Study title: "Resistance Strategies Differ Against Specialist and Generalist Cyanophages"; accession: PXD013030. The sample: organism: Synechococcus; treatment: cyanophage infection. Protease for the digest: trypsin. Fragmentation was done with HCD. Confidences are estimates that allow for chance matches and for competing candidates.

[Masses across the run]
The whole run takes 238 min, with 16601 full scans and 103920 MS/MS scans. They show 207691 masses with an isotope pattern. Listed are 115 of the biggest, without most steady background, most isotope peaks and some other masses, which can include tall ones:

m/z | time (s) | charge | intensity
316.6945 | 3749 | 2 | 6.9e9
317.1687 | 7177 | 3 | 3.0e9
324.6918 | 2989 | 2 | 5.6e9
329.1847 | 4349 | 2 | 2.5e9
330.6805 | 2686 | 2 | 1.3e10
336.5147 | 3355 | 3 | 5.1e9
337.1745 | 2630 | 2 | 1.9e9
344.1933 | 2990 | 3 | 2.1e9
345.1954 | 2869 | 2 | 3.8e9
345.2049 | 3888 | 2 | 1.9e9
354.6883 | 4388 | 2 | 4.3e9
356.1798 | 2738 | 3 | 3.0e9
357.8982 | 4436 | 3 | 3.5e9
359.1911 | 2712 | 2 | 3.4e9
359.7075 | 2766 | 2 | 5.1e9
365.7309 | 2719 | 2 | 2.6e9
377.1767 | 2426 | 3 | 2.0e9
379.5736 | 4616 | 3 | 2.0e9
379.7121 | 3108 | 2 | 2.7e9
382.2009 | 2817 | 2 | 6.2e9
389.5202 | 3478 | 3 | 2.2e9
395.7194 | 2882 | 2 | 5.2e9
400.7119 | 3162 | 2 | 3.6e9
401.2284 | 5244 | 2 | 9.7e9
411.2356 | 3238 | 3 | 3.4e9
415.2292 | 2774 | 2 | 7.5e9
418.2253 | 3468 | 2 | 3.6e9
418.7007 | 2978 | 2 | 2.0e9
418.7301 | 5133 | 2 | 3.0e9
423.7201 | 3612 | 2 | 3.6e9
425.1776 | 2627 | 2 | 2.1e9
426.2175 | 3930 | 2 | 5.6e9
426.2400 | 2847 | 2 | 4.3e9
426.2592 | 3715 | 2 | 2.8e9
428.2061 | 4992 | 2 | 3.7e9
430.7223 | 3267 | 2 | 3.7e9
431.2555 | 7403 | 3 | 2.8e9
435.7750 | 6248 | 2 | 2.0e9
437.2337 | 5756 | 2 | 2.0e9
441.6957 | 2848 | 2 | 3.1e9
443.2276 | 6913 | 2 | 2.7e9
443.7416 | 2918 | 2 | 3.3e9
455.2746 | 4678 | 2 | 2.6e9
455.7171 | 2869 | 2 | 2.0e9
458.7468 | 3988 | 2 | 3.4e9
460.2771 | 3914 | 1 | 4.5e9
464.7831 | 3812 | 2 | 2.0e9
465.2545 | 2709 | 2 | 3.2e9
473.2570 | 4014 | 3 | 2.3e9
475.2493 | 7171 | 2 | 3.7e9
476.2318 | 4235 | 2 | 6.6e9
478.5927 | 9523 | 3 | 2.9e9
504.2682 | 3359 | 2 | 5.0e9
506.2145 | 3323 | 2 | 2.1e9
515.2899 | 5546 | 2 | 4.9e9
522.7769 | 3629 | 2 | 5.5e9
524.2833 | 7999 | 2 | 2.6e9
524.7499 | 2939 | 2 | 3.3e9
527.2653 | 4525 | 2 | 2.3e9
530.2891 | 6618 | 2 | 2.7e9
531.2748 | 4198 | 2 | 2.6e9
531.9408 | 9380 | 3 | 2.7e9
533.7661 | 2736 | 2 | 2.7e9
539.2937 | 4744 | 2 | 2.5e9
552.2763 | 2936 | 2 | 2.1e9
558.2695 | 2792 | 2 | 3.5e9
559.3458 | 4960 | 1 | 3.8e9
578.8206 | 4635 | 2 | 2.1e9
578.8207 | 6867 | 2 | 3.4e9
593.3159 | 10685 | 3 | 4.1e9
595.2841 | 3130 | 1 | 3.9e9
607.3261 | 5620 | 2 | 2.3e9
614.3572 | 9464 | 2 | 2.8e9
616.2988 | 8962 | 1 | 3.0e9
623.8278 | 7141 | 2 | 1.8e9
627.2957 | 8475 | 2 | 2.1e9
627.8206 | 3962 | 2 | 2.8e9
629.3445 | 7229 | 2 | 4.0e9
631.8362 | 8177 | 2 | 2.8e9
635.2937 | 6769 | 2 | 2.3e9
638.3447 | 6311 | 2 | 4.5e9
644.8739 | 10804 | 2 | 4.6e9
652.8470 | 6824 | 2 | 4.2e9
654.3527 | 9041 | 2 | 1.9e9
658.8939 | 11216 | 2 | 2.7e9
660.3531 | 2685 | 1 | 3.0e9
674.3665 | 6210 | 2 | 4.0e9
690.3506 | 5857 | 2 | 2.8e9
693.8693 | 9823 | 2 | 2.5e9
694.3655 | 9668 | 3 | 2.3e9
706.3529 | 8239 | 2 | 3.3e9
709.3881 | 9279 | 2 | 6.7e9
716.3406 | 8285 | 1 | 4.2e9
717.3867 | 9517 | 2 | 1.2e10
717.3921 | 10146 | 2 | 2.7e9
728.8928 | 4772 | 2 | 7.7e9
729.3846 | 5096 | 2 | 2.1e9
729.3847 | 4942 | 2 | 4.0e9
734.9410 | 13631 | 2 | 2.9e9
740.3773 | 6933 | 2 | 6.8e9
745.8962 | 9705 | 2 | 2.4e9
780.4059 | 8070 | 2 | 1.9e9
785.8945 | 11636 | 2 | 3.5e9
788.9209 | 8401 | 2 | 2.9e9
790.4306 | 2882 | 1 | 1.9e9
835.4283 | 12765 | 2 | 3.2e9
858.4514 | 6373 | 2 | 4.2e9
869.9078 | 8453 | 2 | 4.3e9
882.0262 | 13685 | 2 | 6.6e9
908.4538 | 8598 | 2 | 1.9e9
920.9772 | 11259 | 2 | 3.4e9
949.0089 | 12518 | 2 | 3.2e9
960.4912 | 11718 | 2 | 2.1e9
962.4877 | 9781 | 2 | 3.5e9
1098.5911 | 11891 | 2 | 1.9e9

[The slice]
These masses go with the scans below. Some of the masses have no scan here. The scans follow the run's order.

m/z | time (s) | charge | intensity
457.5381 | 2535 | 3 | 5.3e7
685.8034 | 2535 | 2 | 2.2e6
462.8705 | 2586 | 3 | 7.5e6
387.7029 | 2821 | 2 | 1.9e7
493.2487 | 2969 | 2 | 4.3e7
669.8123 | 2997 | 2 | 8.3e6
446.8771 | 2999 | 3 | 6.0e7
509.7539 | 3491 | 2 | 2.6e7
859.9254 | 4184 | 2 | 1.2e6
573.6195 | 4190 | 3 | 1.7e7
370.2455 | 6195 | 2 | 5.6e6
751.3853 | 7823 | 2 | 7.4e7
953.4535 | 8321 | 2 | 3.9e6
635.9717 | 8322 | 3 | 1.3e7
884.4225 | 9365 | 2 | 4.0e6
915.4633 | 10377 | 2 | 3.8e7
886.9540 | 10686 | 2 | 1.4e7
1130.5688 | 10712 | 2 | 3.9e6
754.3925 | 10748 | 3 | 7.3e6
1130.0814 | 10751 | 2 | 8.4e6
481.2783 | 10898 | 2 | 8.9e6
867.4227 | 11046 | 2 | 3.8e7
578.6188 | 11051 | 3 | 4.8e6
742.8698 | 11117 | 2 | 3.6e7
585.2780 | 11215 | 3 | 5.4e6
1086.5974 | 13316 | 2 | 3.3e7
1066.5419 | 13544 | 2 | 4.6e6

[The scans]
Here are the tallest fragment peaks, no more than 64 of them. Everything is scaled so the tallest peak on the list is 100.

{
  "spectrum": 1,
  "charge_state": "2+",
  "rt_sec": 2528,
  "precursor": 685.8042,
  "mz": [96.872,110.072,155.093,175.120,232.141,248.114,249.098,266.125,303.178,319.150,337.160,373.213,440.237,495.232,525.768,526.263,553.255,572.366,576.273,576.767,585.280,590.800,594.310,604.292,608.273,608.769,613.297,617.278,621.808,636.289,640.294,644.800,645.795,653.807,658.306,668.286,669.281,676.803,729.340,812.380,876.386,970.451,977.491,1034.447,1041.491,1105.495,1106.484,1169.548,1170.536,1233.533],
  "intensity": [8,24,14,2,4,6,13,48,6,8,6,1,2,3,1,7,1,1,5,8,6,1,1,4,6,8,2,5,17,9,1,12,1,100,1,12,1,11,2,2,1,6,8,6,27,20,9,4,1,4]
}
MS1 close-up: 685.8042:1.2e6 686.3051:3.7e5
Ion assignments:
175.120 → y1 +R
232.141 → y2 +G
303.178 → y3 +A
440.237 → y4 +H
658.306 → y6 +M(ox)A
729.340 → y7 +A
876.386 → y8 +M(ox)
1034.447 → y10 +GT
1105.495 → y11 +A
553.255 → y11(2+)
1233.533 → y12 +Q
617.278 → y12(2+)
266.125 → b2 +HQ
337.160 → b3 +A
495.232 → b5 +GT
594.310 → y6-CH4SO
812.380 → y8-CH4SO
970.451 → y10-CH4SO
1041.491 → y11-CH4SO
1169.548 → y12-CH4SO
585.280 → y12-CH4SO(2+)
608.273 → y12-H2O(2+)
608.769 → y12-NH3(2+)
248.114 → b2-H2O
249.098 → b2-NH3
319.150 → b3-H2O
653.807 → parent-CH4SO(2+)
676.803 → parent-H2O(2+)
110.072 → imm(H)
Assignment: HQAGTM(ox)AM(ox)AHAGR
Assignment confidence: near certain
Could also be: none close

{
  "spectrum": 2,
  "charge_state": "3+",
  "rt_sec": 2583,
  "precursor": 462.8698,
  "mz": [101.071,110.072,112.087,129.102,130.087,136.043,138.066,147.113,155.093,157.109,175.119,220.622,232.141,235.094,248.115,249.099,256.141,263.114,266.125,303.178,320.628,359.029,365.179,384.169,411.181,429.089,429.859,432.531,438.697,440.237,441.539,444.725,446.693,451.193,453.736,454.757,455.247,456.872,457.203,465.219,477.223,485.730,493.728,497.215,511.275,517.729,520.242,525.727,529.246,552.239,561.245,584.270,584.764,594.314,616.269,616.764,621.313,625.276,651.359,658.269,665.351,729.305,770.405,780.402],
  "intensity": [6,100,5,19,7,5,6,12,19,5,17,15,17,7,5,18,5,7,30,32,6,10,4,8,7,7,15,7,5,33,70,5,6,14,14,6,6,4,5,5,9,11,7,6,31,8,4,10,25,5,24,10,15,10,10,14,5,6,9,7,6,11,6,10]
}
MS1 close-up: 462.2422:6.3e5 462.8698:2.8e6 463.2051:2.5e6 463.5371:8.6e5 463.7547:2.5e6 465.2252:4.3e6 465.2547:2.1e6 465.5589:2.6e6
Compared with scan 1, the neutral mass is about 15.99 Da heavier. The peaks in common include that scan's b2, y1, y2, y3 and y4. Moved by the same mass, divided by the ion's charge: scan 1's y11(2+) to 561.245, y12(2+) to 625.276.
Ion assignments:
175.119 → y1 +R
232.141 → y2 +G
303.178 → y3 +A
440.237 → y4 +H
220.622 → y4(2+)
511.275 → y5 +A
256.141 → y5(2+)
365.179 → y7(2+) +AM(ox)
446.693 → y8(2+) +M(diox)
497.215 → y9(2+) +T
525.727 → y10(2+) +G
561.245 → y11(2+) +A
625.276 → y12(2+) +Q
266.125 → b2 +HQ
729.305 → b7
157.109 → y1-H2O
594.314 → y6-CH4SO
665.351 → y7-CH4SO
465.219 → y9-CH4SO(2+)
493.728 → y10-CH4SO(2+)
529.246 → y11-CH4SO(2+)
552.239 → y11-H2O(2+)
616.269 → y12-H2O(2+)
616.764 → y12-NH3(2+)
249.099 → b2-NH3
477.223 → b5-H2O
320.628 → b6-H2O(2+)
441.539 → parent-CH4SO(3+)
456.872 → parent-H2O(3+)
101.071 → imm(Q)
110.072 → imm(H)
112.087 → imm(R-NH3)
457.203 → parent-H2O(3+) 13C
Assignment: HQAGTM(diox)AM(ox)AHAGR
Assignment confidence: very likely
Could also be: none close

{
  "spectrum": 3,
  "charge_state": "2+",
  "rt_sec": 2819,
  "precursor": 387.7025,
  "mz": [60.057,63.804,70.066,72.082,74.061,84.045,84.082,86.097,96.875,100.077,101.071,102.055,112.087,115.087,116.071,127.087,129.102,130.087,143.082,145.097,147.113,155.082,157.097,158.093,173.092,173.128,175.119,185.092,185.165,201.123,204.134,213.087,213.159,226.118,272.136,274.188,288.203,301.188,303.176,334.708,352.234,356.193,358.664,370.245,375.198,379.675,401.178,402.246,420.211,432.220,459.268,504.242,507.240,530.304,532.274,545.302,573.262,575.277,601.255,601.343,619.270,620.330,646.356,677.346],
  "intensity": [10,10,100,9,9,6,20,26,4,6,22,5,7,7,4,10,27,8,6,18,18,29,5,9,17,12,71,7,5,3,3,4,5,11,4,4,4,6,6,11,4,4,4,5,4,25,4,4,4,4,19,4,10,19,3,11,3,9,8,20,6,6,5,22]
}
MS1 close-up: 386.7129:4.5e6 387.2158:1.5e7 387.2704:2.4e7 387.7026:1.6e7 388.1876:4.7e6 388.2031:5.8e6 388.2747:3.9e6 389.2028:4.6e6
Ion assignments:
147.113 → y1 +K
420.211 → y4 +GSE
507.240 → y5 +S
620.330 → y6 +L
677.346 → y7 +G
155.082 → b2 +PG
129.102 → y1-H2O
130.087 → y1-NH3
127.087 → a2
70.066 → imm(P)
84.045 → imm(E-H2O)
84.082 → imm(K-NH3)
86.097 → imm(L/I)
102.055 → imm(E)
Assignment: PGLSGSEK
Assignment confidence: near certain
Could also be: none close

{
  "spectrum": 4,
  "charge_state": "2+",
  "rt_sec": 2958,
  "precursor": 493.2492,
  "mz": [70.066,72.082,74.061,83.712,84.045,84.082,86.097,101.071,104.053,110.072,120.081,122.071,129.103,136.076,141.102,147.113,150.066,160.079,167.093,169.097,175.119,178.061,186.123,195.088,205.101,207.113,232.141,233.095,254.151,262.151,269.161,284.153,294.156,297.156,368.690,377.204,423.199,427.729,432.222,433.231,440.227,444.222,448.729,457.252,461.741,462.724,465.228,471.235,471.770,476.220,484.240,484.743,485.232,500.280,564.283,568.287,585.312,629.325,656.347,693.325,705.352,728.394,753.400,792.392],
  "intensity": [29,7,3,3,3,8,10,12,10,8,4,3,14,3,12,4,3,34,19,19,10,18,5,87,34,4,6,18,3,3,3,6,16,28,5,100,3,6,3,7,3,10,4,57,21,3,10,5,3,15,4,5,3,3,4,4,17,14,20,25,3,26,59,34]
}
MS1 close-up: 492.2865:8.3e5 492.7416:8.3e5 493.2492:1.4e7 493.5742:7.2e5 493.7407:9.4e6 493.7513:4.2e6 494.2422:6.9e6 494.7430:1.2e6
Ion assignments:
175.119 → y1 +R
232.141 → y2 +G
457.252 → y4 +PQ
585.312 → y5 +Q
656.347 → y6 +A
753.400 → y7 +P
377.204 → y7(2+)
427.729 → y8(2+) +T
233.095 → b2 +MT
440.227 → y4-NH3
568.287 → y5-NH3
368.690 → y7-NH3(2+)
205.101 → a2
484.240 → parent-H2O(2+)
141.102 → int(PA-CO)
169.097 → int(PA)
297.156 → int(PAQ)
70.066 → imm(P)
74.061 → imm(T)
84.045 → imm(Q-NH3)
101.071 → imm(Q)
104.053 → imm(M)
Assignment: MTPAQPQGR
Assignment confidence: near certain
Could also be: none close

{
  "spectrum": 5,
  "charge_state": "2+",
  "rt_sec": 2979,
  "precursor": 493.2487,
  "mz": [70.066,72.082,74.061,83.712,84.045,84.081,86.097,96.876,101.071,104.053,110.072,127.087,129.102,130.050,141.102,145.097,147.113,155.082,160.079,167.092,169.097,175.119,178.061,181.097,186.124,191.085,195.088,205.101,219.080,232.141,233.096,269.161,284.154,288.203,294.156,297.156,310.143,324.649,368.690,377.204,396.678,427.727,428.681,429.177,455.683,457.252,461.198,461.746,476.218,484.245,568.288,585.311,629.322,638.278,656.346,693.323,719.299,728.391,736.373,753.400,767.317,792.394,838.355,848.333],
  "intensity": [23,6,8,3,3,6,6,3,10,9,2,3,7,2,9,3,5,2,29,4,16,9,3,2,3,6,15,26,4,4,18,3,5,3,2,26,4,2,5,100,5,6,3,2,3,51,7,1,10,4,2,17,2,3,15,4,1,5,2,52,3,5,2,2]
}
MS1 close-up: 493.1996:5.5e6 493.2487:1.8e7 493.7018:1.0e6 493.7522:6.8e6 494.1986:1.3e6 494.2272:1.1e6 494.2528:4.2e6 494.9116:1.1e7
The same precursor as scan 4 and at about the same time. Recurring here: that scan's y1, y2, y4, y5, y6, y7, y7(2+) and y8(2+).
Ion assignments:
175.119 → y1 +R
232.141 → y2 +G
457.252 → y4 +PQ
585.311 → y5 +Q
656.346 → y6 +A
753.400 → y7 +P
377.204 → y7(2+)
427.727 → y8(2+) +T
233.096 → b2 +MT
568.288 → y5-NH3
736.373 → y7-NH3
368.690 → y7-NH3(2+)
205.101 → a2
484.245 → parent-H2O(2+)
141.102 → int(PA-CO)
169.097 → int(PA)
297.156 → int(PAQ)
70.066 → imm(P)
74.061 → imm(T)
84.045 → imm(Q-NH3)
101.071 → imm(Q)
104.053 → imm(M)
Assignment: MTPAQPQGR
Assignment confidence: near certain
Could also be: none close

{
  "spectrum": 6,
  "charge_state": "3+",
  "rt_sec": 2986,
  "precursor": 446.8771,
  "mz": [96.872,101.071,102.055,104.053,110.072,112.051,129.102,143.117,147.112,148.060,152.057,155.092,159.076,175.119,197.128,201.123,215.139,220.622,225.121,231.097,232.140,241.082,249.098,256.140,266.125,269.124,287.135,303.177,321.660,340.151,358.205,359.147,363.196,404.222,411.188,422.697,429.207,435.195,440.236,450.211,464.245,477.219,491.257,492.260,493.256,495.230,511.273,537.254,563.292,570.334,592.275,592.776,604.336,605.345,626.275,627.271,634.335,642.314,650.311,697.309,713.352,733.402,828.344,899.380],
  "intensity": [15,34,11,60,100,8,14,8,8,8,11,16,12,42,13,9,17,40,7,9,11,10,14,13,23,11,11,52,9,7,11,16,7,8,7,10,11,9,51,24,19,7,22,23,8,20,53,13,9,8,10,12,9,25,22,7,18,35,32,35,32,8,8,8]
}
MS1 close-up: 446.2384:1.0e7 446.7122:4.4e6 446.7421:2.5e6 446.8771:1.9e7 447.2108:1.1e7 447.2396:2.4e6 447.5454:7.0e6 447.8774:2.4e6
Relative to scan 1, this peptide measures about 31.98 Da lighter. Recurring here: scan 1's b2, b5, y1, y2, y3 and y4. Moved by the same mass, divided by the ion's charge: scan 1's y11(2+) to 537.254.
Ion assignments:
175.119 → y1 +R
232.140 → y2 +G
303.177 → y3 +A
440.236 → y4 +H
220.622 → y4(2+)
511.273 → y5 +A
256.140 → y5(2+)
642.314 → y6 +M
321.660 → y6(2+)
713.352 → y7 +A
422.697 → y8(2+) +M
537.254 → y11(2+) +AGT
266.125 → b2 +HQ
495.230 → b5 +AGT
626.275 → b6 +M
697.309 → b7 +A
828.344 → b8 +M
899.380 → b9 +A
592.275 → y12-H2O(2+)
249.098 → b2-NH3
477.219 → b5-H2O
340.151 → b7-H2O(2+)
159.076 → int(GT)
101.071 → imm(Q)
104.053 → imm(M)
110.072 → imm(H)
592.776 → y12-H2O(2+) 13C
Assignment: HQAGTMAMAHAGR
Assignment confidence: near certain
Could also be: none close

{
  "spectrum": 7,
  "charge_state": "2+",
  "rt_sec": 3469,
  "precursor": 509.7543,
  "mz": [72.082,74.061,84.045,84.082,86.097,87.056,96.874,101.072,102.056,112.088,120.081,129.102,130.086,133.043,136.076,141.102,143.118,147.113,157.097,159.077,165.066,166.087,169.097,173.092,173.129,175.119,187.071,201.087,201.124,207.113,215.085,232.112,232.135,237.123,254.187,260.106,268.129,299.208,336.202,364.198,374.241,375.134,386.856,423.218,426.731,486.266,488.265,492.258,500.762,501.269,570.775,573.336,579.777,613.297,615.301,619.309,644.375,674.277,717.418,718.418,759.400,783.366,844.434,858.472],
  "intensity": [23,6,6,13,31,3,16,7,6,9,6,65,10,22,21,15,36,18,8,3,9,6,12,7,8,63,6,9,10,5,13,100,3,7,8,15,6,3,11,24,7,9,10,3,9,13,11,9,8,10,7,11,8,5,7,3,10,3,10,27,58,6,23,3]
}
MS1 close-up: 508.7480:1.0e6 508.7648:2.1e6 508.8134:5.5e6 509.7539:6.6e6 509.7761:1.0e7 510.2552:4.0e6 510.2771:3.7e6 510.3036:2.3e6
Ion assignments:
147.113 → y1 +K
374.241 → y3 +NI
573.336 → y5 +AQ
644.375 → y6 +A
759.400 → y7 +D
858.472 → y8 +V
260.106 → b2 +C(cam)V
375.134 → b3 +D
129.102 → y1-H2O
130.086 → y1-NH3
133.043 → a1
232.112 → a2
72.082 → imm(V)
84.045 → imm(Q-NH3)
84.082 → imm(K-NH3)
86.097 → imm(L/I)
87.056 → imm(N)
101.072 → imm(Q)
Assignment: C(cam)VDAAQNIK
Assignment confidence: near certain
Could also be: none close

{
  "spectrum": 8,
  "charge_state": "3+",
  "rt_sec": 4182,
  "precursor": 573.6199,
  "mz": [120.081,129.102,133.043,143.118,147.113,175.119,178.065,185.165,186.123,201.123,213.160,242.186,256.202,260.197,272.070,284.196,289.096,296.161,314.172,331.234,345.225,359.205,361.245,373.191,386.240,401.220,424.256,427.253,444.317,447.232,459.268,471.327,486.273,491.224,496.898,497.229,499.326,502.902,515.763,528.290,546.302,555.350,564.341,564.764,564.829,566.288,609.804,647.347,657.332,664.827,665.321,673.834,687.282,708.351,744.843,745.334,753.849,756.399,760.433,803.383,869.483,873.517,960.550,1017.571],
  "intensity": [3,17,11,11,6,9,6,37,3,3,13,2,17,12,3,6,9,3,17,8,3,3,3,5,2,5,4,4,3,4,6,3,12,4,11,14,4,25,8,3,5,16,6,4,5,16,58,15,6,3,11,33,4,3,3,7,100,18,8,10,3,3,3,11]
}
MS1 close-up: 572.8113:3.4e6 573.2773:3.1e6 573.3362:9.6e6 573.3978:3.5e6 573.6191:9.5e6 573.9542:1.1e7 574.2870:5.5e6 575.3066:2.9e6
Ion assignments:
175.119 → y1 +R
359.205 → y3 +PS
401.220 → y8(2+)
486.273 → y10(2+) +GL
566.288 → y11(2+) +C(cam)
609.804 → y12(2+) +S
673.834 → y13(2+) +Q
753.849 → y14(2+) +C(cam)
502.902 → y14(3+)
803.383 → y15(2+) +V
213.160 → b2 +LV
373.191 → b3 +C(cam)
664.827 → y13-H2O(2+)
665.321 → y13-NH3(2+)
744.843 → y14-H2O(2+)
745.334 → y14-NH3(2+)
185.165 → a2
289.096 → int(C(cam)Q)
133.043 → imm(C(cam))
Assignment: LVC(cam)QSC(cam)GLAAGSRPSR
Assignment confidence: near certain
Could also be: none close

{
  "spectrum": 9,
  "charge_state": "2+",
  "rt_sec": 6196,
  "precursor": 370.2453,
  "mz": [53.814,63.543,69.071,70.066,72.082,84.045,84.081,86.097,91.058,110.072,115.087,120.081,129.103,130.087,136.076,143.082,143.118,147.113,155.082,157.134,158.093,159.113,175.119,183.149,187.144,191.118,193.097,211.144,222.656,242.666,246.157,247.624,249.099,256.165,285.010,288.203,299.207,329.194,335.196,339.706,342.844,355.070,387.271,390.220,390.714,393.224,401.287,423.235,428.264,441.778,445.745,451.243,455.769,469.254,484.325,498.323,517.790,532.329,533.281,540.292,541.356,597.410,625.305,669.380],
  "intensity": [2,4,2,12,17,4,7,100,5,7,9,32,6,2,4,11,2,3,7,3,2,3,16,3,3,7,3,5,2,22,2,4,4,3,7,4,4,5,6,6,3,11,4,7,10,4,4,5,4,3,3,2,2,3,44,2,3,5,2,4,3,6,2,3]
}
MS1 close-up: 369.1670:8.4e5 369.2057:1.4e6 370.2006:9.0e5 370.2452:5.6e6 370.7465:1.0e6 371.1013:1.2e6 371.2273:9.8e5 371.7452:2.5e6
Ion assignments:
175.119 → y1 +R
387.271 → y3 +LV
484.325 → y4 +P
242.666 → y4(2+)
597.410 → y5 +L
299.207 → y5(2+)
143.082 → b2 +AA
256.165 → b3 +L
158.093 → y1-NH3
115.087 → a2
183.149 → int(LP-CO)
211.144 → int(LP)
70.066 → imm(P)
72.082 → imm(V)
86.097 → imm(L/I)
Assignment: AALPLVR
Assignment confidence: likely
Could also be: none close

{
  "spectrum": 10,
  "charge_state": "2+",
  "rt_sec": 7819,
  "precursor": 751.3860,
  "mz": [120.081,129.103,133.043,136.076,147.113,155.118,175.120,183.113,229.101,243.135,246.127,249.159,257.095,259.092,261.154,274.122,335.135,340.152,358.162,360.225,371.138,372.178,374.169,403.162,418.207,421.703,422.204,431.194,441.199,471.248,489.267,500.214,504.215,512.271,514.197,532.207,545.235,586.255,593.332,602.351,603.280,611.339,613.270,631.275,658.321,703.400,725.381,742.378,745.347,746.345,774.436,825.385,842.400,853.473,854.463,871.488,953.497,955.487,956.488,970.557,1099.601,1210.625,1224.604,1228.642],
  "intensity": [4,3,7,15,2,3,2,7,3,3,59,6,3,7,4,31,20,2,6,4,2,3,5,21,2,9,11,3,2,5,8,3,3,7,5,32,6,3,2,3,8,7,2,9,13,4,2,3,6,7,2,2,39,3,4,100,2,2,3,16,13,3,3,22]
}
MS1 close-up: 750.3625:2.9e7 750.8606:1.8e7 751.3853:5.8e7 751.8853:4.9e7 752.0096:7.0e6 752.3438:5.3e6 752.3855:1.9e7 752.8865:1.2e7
Ion assignments:
147.113 → y1 +K
261.154 → y2 +N
360.225 → y3 +V
489.267 → y4 +E
602.351 → y5 +I
703.400 → y6 +T
774.436 → y7 +A
871.488 → y8 +P
970.557 → y9 +V
1099.601 → y10 +E
1228.642 → y11 +E
274.122 → b2 +C(cam)L
403.162 → b3 +E
532.207 → b4 +E
631.275 → b5 +V
129.103 → y1-H2O
853.473 → y8-H2O
854.463 → y8-NH3
1210.625 → y11-H2O
514.197 → b4-H2O
613.270 → b5-H2O
133.043 → a1
246.127 → a2
504.215 → a4
603.280 → a5
742.378 → parent-H2O(2+)
243.135 → int(LE)
259.092 → int(EE)
340.152 → int(EEV-H2O)
358.162 → int(EEV)
372.178 → int(LEE)
471.248 → int(LEEV)
512.271 → int(PATIE)
611.339 → int(PATIEV)
Assignment: C(cam)LEEVPATIEVNK
Assignment confidence: near certain
Could also be: none close

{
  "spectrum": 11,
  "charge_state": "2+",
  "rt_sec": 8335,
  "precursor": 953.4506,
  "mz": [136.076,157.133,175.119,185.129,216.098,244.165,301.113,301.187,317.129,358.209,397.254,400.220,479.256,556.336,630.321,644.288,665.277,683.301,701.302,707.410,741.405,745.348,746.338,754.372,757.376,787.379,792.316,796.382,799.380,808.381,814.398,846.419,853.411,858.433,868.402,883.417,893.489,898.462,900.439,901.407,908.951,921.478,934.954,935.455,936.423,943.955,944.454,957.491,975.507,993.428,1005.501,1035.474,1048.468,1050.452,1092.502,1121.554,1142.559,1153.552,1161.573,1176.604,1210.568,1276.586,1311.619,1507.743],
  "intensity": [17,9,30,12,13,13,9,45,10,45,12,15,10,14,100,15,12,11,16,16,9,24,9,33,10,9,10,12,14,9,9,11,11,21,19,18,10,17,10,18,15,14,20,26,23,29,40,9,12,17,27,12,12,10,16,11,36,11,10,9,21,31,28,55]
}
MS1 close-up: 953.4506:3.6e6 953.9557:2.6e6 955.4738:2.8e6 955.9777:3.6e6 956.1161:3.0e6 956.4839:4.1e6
Ion assignments:
175.119 → y1 +R
630.321 → y5
745.348 → y6 +D
858.433 → y7 +I
1005.501 → y8 +F
1142.559 → y9 +H
868.402 → y14(2+)
665.277 → b6
901.407 → b8 +VH
1048.468 → b9 +F
1276.586 → b11 +ID
746.338 → b7-H2O
944.454 → parent-H2O(2+)
136.076 → imm(Y)
Assignment: AVYSEDVHFIDPTQER
Assignment confidence: near certain
Could also be: none close

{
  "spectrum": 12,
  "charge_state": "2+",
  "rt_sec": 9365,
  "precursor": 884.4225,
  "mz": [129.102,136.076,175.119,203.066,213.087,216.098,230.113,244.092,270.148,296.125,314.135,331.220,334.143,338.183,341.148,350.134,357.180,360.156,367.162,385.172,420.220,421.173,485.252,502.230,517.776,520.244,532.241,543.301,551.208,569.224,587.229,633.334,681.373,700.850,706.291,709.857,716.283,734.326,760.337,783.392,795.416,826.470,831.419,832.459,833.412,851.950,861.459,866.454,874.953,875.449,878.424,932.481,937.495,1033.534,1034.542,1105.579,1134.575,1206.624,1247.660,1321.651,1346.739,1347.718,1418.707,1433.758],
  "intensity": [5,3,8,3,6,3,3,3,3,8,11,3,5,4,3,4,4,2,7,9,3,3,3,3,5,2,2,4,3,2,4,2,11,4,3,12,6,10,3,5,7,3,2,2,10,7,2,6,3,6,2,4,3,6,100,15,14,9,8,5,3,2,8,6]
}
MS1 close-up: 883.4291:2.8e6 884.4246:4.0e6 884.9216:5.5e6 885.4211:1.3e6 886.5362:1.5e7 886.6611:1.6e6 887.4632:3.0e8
Ion assignments:
175.119 → y1 +R
338.183 → y2 +Y
485.252 → y3 +F
681.373 → y5 +PV
795.416 → y6 +N
866.454 → y7 +A
937.495 → y8 +A
1034.542 → y9 +P
517.776 → y9(2+)
1105.579 → y10 +A
1206.624 → y11 +T
1321.651 → y12 +D
1418.707 → y13 +P
709.857 → y13(2+)
783.392 → y14(2+) +F
203.066 → b2 +SD
350.134 → b3 +F
700.850 → y13-H2O(2+)
716.283 → b7-H2O
213.087 → int(PD)
270.148 → int(TAP)
296.125 → int(PDT-H2O)
314.135 → int(PDT)
360.156 → int(DFP)
385.172 → int(PDTA)
136.076 → imm(Y)
Assignment: SDFPDTAPAANPVFYR
Assignment confidence: near certain
Could also be: none close

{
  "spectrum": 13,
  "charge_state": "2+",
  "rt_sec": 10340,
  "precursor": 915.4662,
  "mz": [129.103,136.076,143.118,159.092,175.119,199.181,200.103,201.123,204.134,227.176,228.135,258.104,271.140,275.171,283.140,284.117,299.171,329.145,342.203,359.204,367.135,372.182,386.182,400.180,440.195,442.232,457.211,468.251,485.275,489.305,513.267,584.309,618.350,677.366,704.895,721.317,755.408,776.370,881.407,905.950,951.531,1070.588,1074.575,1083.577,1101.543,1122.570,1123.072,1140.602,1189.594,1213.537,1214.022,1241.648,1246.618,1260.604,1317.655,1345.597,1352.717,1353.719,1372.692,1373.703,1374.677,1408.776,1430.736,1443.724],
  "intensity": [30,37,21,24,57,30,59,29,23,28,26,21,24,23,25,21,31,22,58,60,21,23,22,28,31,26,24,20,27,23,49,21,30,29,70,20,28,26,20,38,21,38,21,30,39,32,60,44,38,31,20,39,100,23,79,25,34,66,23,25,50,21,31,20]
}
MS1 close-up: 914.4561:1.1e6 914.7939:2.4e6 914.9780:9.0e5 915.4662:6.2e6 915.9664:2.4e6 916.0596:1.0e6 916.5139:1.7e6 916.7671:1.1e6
Ion assignments: no ion series assigned
Assignment: not identified

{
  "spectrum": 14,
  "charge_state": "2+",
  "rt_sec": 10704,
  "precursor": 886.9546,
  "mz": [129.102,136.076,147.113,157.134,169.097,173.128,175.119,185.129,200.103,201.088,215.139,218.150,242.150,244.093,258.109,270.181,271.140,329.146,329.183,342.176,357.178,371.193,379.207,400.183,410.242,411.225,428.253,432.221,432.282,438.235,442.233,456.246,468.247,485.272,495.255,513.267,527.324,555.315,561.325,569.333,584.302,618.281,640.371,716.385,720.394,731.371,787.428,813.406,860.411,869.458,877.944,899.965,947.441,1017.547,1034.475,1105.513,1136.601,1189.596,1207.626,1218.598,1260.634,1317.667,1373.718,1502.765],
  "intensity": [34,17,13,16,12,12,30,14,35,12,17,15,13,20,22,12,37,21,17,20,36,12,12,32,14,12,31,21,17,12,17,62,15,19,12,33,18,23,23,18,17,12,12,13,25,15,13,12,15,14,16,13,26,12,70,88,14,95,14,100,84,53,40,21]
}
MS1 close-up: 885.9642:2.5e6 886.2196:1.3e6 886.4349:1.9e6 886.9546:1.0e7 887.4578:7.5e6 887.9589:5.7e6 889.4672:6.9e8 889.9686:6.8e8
Ion assignments:
147.113 → y1 +K
218.150 → y2 +A
432.282 → y4 +TI
561.325 → y5 +E
1017.547 → y9
1189.596 → y11 +GD
1260.634 → y12 +A
1373.718 → y13 +L
1502.765 → y14 +E
200.103 → b3 +AAG
271.140 → b4 +A
400.183 → b5 +E
513.267 → b6 +L
584.302 → b7 +A
129.102 → y1-H2O
495.255 → b6-H2O
485.272 → a6
877.944 → parent-H2O(2+)
242.150 → int(LAG)
244.093 → int(AGD)
258.109 → int(GAE)
329.146 → int(AGAE)
357.178 → int(LAGD)
371.193 → int(GAEL)
Assignment: AAGAELAGDEDLVETIAK
Assignment confidence: near certain
Could also be: none close

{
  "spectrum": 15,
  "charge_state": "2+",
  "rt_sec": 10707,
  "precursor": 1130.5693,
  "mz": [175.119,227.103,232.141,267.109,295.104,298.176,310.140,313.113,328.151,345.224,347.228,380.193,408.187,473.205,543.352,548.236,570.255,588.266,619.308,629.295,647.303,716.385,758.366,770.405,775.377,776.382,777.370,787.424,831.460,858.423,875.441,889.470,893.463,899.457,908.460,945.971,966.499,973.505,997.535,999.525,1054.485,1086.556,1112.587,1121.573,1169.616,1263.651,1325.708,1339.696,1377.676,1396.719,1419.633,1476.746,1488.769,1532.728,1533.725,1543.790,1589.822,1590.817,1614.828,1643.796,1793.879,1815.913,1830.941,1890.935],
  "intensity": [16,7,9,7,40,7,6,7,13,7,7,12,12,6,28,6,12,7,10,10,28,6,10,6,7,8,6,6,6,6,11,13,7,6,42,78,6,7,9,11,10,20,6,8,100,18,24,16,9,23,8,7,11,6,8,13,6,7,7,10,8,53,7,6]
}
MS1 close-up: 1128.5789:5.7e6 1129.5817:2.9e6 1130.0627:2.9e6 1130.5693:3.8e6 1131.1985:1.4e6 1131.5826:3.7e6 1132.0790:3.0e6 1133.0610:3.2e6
Ion assignments:
175.119 → y1 +R
232.141 → y2 +G
999.525 → y9
1086.556 → y10 +S
1339.696 → y13 +PGV
1396.719 → y14 +G
1543.790 → y15 +F
1614.828 → y16 +A
629.295 → b6-NH3
1121.573 → parent-H2O(2+)
Assignment: FAALN(deam)QAFGPGVSPENLQSVGR
Assignment confidence: likely
Could also be: FAALNQ(deam)AFGPGVSPENLQSVGR, long shot

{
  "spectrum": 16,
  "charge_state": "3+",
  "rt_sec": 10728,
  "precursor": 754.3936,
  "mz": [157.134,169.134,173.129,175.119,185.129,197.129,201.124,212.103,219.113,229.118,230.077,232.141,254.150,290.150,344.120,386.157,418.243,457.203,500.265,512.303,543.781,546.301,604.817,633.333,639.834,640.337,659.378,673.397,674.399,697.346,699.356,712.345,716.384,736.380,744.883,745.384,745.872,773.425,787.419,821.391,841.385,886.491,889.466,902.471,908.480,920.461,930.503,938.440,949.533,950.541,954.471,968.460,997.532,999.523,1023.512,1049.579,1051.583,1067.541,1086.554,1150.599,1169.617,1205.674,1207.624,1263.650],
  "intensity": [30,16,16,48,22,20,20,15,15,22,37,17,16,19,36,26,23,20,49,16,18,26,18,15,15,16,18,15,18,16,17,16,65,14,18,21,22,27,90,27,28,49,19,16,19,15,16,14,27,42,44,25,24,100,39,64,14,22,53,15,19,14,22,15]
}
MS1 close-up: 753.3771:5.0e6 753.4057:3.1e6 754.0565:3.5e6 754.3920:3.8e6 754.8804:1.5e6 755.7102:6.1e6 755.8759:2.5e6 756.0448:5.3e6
Ion assignments:
175.119 → y1 +R
232.141 → y2 +G
418.243 → y4 +SV
546.301 → y5 +Q
659.378 → y6 +L
773.425 → y7 +N
902.471 → y8 +E
999.523 → y9 +P
500.265 → y9(2+)
1086.554 → y10 +S
543.781 → y10(2+)
219.113 → b2 +FA
290.150 → b3 +A
920.461 → b9
212.103 → int(GPG)
254.150 → int(PGV)
Assignment: FAALNQAFGPGVSPENLQSVGR as its M+2 isotope
Assignment confidence: near certain
Could also be: none close

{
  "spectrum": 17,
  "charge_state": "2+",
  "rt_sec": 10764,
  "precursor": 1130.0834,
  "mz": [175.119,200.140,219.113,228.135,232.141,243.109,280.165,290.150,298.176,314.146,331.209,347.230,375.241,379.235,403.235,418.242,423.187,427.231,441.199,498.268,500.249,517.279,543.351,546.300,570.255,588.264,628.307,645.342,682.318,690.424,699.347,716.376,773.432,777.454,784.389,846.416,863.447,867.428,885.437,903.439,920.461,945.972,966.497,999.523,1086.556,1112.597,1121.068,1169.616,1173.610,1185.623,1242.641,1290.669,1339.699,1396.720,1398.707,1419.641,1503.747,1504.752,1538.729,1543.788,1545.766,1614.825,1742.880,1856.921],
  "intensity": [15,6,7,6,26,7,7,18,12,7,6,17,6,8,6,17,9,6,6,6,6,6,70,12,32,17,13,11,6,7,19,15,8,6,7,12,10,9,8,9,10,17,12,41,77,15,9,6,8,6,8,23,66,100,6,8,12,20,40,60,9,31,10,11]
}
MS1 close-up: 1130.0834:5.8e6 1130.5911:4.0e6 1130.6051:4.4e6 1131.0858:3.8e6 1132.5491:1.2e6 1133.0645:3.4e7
Ion assignments:
175.119 → y1 +R
232.141 → y2 +G
331.209 → y3 +V
418.242 → y4 +S
546.300 → y5 +Q
773.432 → y7 +NL
999.523 → y9 +PE
1086.556 → y10 +S
1185.623 → y11 +V
1242.641 → y12 +G
1339.699 → y13 +P
1396.720 → y14 +G
1543.788 → y15 +F
1614.825 → y16 +A
1742.880 → y17 +Q
1856.921 → y18 +N
219.113 → b2 +FA
290.150 → b3 +A
403.235 → b4 +L
517.279 → b5 +N
645.342 → b6 +Q
716.376 → b7 +A
863.447 → b8 +F
920.461 → b9 +G
1173.610 → b12 +PGV
885.437 → y8-NH3
500.249 → b5-NH3
628.307 → b6-NH3
699.347 → b7-NH3
846.416 → b8-NH3
903.439 → b9-NH3
375.241 → a4
1121.068 → parent-H2O(2+)
200.140 → int(LN-CO)
228.135 → int(LN)
243.109 → int(NQ)
314.146 → int(NQA)
427.231 → int(ALNQ)
Assignment: FAALNQAFGPGVSPENLQSVGR
Assignment confidence: near certain
Could also be: none close

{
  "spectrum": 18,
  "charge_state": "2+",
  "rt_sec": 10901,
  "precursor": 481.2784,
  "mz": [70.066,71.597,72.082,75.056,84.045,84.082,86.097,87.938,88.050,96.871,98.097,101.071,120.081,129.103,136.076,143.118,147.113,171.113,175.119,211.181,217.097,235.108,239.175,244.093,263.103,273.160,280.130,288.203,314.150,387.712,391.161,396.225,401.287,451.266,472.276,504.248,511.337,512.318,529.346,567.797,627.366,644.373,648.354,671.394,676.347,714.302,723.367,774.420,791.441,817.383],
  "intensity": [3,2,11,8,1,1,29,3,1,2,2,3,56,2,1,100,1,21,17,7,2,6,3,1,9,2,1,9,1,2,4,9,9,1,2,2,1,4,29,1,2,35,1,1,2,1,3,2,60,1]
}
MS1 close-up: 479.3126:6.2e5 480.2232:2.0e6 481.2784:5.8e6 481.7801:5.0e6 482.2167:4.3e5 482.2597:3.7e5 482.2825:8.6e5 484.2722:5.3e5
Ion assignments:
175.119 → y1 +R
288.203 → y2 +I
401.287 → y3 +L
529.346 → y4 +Q
644.373 → y5 +D
791.441 → y6 +F
396.225 → y6(2+)
171.113 → b2 +GI
511.337 → y4-H2O
512.318 → y4-NH3
774.420 → y6-NH3
387.712 → y6-NH3(2+)
143.118 → a2
472.276 → parent-H2O(2+)
235.108 → int(FD-CO)
244.093 → int(DQ)
263.103 → int(FD)
391.161 → int(FDQ)
504.248 → int(IFDQ)
84.045 → imm(Q-NH3)
86.097 → imm(L/I)
101.071 → imm(Q)
120.081 → imm(F)
Assignment: GIFDQLIR
Assignment confidence: near certain
Could also be: none close

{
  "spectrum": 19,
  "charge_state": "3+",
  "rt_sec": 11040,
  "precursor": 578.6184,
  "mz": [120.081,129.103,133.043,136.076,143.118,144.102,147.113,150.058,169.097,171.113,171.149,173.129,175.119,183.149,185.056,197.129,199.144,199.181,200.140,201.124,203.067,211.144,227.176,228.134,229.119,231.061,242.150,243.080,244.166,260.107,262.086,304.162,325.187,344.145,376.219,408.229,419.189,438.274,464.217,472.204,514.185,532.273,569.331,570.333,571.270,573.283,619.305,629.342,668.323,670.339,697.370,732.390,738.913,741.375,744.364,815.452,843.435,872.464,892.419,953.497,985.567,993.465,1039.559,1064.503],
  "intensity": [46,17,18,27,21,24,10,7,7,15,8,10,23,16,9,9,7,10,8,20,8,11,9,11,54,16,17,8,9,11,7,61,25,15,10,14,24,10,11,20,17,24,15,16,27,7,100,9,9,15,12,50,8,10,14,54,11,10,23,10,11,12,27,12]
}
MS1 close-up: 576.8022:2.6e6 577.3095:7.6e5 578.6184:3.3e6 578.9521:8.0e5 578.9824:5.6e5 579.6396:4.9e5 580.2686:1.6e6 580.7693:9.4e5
Ion assignments:
175.119 → y1 +R
304.162 → y2 +E
419.189 → y3 +D
532.273 → y4 +L
619.305 → y5 +S
732.390 → y6 +L
892.419 → y7 +C(cam)
993.465 → y8 +T
1064.503 → y9 +A
231.061 → b2 +DD
344.145 → b3 +L
472.204 → b4 +Q
571.270 → b5 +V
670.339 → b6 +V
741.375 → b7 +A
573.283 → y10-H2O(2+)
203.067 → a2
133.043 → imm(C(cam))
Assignment: DDLQVVATC(cam)LSLDER
Assignment confidence: near certain
Could also be: none close

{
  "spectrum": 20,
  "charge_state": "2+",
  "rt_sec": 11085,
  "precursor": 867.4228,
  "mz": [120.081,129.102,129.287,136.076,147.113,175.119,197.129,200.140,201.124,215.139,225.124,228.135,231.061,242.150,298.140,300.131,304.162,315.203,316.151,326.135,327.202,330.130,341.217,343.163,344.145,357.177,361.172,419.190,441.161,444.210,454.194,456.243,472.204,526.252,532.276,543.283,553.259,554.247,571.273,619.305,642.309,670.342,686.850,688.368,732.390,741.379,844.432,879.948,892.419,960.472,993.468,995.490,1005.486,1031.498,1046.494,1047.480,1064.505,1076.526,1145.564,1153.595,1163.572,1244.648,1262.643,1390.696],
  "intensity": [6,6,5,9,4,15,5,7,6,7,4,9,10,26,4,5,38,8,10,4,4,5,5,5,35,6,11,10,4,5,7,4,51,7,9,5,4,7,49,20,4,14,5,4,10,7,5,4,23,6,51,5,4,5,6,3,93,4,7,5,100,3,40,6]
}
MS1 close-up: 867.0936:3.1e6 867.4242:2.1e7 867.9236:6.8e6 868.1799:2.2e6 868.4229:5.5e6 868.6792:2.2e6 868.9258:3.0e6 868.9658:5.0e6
The same neutral mass as scan 19, at another charge. Shared peaks include scan 19's y2, y3, y4, y5, y6, y7, y8 and y9.
Ion assignments:
175.119 → y1 +R
304.162 → y2 +E
419.190 → y3 +D
532.276 → y4 +L
619.305 → y5 +S
732.390 → y6 +L
892.419 → y7 +C(cam)
993.468 → y8 +T
1064.505 → y9 +A
1163.572 → y10 +V
1262.643 → y11 +V
1390.696 → y12 +Q
231.061 → b2 +DD
344.145 → b3 +L
472.204 → b4 +Q
571.273 → b5 +V
670.342 → b6 +V
741.379 → b7 +A
1046.494 → y9-H2O
1047.480 → y9-NH3
1145.564 → y10-H2O
686.850 → y12-H2O(2+)
326.135 → b3-H2O
454.194 → b4-H2O
553.259 → b5-H2O
554.247 → b5-NH3
316.151 → a3
444.210 → a4
200.140 → int(QV-CO)
201.124 → int(LS)
228.135 → int(QV)
242.150 → int(LQ)
327.202 → int(QVV)
341.217 → int(LQV)
357.177 → int(DLQ)
456.243 → int(DLQV)
Assignment: DDLQVVATC(cam)LSLDER
Assignment confidence: near certain
Could also be: none close

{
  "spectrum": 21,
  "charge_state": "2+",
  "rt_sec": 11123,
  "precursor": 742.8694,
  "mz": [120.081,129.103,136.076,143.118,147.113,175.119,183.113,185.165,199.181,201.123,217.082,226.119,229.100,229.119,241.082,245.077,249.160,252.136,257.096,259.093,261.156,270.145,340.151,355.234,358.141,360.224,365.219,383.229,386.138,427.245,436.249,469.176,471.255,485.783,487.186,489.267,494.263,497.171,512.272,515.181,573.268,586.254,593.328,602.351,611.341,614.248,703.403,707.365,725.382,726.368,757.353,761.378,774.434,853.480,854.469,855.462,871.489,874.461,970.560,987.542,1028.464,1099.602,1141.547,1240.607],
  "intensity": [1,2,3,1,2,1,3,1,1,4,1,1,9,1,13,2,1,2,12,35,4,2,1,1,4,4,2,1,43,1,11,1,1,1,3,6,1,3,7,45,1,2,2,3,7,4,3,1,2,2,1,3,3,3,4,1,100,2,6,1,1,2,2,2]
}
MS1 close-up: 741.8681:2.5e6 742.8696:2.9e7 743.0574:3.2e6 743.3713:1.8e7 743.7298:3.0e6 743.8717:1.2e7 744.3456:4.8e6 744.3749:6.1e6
Against scan 10, the neutral mass is about 17.03 Da lighter. The peaks in common include scan 10's y3, y4, y5, y6, y7, y8, y9 and y10. Moved by the same mass: scan 10's b2 to 257.096, b3 to 386.138, b4 to 515.181, b5 to 614.248.
Ion assignments:
147.113 → y1 +K
261.156 → y2 +N
360.224 → y3 +V
489.267 → y4 +E
602.351 → y5 +I
703.403 → y6 +T
774.434 → y7 +A
871.489 → y8 +P
436.249 → y8(2+)
970.560 → y9 +V
485.783 → y9(2+)
1099.602 → y10 +E
257.096 → b2 +C(pyrocam)L
386.138 → b3 +E
515.181 → b4 +E
614.248 → b5 +V
129.103 → y1-H2O
471.255 → y4-H2O
853.480 → y8-H2O
854.469 → y8-NH3
427.245 → y8-H2O(2+)
497.171 → b4-H2O
229.100 → a2
358.141 → a3
487.186 → a4
586.254 → a5
201.123 → int(EV-CO)
229.119 → int(EV)
241.082 → int(EE-H2O)
252.136 → int(PAT-H2O)
259.093 → int(EE)
270.145 → int(PAT)
383.229 → int(PATI)
512.272 → int(PATIE)
611.341 → int(PATIEV)
Assignment: C(pyrocam)LEEVPATIEVNK
Assignment confidence: likely
Could also be: none close

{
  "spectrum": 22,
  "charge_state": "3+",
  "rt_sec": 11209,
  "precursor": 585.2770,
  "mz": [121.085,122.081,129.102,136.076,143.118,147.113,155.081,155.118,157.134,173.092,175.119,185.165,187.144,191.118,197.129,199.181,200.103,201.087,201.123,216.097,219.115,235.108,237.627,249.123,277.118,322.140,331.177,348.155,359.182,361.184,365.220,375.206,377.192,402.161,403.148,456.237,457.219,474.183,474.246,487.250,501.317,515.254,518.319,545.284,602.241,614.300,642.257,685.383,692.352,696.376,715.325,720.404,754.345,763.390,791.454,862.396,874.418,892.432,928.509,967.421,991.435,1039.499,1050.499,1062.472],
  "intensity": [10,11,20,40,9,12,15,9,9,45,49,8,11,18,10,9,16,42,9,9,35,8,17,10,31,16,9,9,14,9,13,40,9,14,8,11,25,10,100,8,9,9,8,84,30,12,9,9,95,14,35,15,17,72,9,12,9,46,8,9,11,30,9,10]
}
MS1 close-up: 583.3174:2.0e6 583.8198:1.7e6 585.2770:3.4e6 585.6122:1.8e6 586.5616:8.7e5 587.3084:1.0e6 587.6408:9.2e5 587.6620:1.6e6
Ion assignments:
175.119 → y1 +R
377.192 → y2 +W(ox)
474.246 → y3 +P
237.627 → y3(2+)
545.284 → y4 +A
692.352 → y5 +F
763.390 → y6 +A
892.432 → y7 +E
1039.499 → y8 +F
201.087 → b2 +AE
403.148 → b4 +SD
474.183 → b5 +A
602.241 → b6 +Q
715.325 → b7 +I
862.396 → b8 +F
991.435 → b9 +E
1062.472 → b10 +A
359.182 → y2-H2O
456.237 → y3-H2O
457.219 → y3-NH3
874.418 → y7-H2O
173.092 → a2
191.118 → int(AF-CO)
200.103 → int(AQ)
219.115 → int(AF)
249.123 → int(FE-CO)
277.118 → int(FE)
348.155 → int(FEA)
402.161 → int(SDAQ)
Assignment: AESDAQIFEAFAPW(ox)R
Assignment confidence: likely
Could also be: none close

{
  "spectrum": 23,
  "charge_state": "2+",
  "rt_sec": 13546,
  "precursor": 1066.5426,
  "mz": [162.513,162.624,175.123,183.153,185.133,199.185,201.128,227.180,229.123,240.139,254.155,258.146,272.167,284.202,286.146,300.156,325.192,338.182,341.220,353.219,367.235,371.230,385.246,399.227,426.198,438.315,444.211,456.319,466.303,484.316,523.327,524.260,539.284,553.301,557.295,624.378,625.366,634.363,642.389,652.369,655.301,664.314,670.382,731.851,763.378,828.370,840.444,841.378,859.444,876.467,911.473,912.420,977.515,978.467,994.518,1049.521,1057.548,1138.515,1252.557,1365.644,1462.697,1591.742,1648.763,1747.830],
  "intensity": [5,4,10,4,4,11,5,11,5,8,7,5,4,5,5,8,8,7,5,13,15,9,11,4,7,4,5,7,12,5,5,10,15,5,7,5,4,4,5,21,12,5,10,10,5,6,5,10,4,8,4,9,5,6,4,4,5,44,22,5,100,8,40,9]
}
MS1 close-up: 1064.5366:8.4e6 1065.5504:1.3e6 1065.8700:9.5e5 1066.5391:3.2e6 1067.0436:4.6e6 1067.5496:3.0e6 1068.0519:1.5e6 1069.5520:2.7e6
Ion assignments:
338.182 → y2 +YR
524.260 → y3 +W
655.301 → y4 +M
841.378 → y5 +W
912.420 → y6 +A
1138.515 → y8 +PE
1252.557 → y9 +N
1365.644 → y10 +I
1462.697 → y11 +P
731.851 → y11(2+)
1591.742 → y12 +E
1648.763 → y13 +G
1747.830 → y14 +V
385.246 → b4
484.316 → b5 +V
670.382 → b7 +GE
367.235 → b4-H2O
466.303 → b5-H2O
523.327 → b6-H2O
652.369 → b7-H2O
456.319 → a5
258.146 → int(GTV)
371.230 → int(LGTV)
Assignment: LLGTVGEPINPEAWMWYR
Assignment confidence: very likely
Could also be: none close

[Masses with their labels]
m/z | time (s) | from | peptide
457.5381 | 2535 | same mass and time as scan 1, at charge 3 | HQAGTM(ox)AM(ox)AHAGR
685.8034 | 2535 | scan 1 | HQAGTM(ox)AM(ox)AHAGR
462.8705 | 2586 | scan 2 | HQAGTM(diox)AM(ox)AHAGR
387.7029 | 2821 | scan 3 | PGLSGSEK
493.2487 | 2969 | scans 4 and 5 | MTPAQPQGR
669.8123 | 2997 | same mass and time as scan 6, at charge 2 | HQAGTMAMAHAGR
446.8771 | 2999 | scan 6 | HQAGTMAMAHAGR
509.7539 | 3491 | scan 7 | C(cam)VDAAQNIK
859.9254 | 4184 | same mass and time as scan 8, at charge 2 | LVC(cam)QSC(cam)GLAAGSRPSR
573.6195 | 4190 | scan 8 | LVC(cam)QSC(cam)GLAAGSRPSR
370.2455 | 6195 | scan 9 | AALPLVR (uncertain)
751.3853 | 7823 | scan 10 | C(cam)LEEVPATIEVNK
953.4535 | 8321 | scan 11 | AVYSEDVHFIDPTQER
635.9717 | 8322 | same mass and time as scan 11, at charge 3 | AVYSEDVHFIDPTQER
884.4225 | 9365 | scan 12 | SDFPDTAPAANPVFYR
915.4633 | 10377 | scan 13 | unlabelled
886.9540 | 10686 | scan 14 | AAGAELAGDEDLVETIAK
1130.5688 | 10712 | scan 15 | FAALN(deam)QAFGPGVSPENLQSVGR (uncertain)
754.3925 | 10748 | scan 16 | FAALNQAFGPGVSPENLQSVGR as its M+2 isotope
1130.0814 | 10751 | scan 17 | FAALNQAFGPGVSPENLQSVGR
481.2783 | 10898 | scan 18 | GIFDQLIR
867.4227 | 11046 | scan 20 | DDLQVVATC(cam)LSLDER
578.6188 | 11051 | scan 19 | DDLQVVATC(cam)LSLDER
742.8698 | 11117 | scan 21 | C(pyrocam)LEEVPATIEVNK (uncertain)
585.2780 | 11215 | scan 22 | AESDAQIFEAFAPW(ox)R (uncertain)
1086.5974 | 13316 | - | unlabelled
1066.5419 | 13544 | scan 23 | LLGTVGEPINPEAWMWYR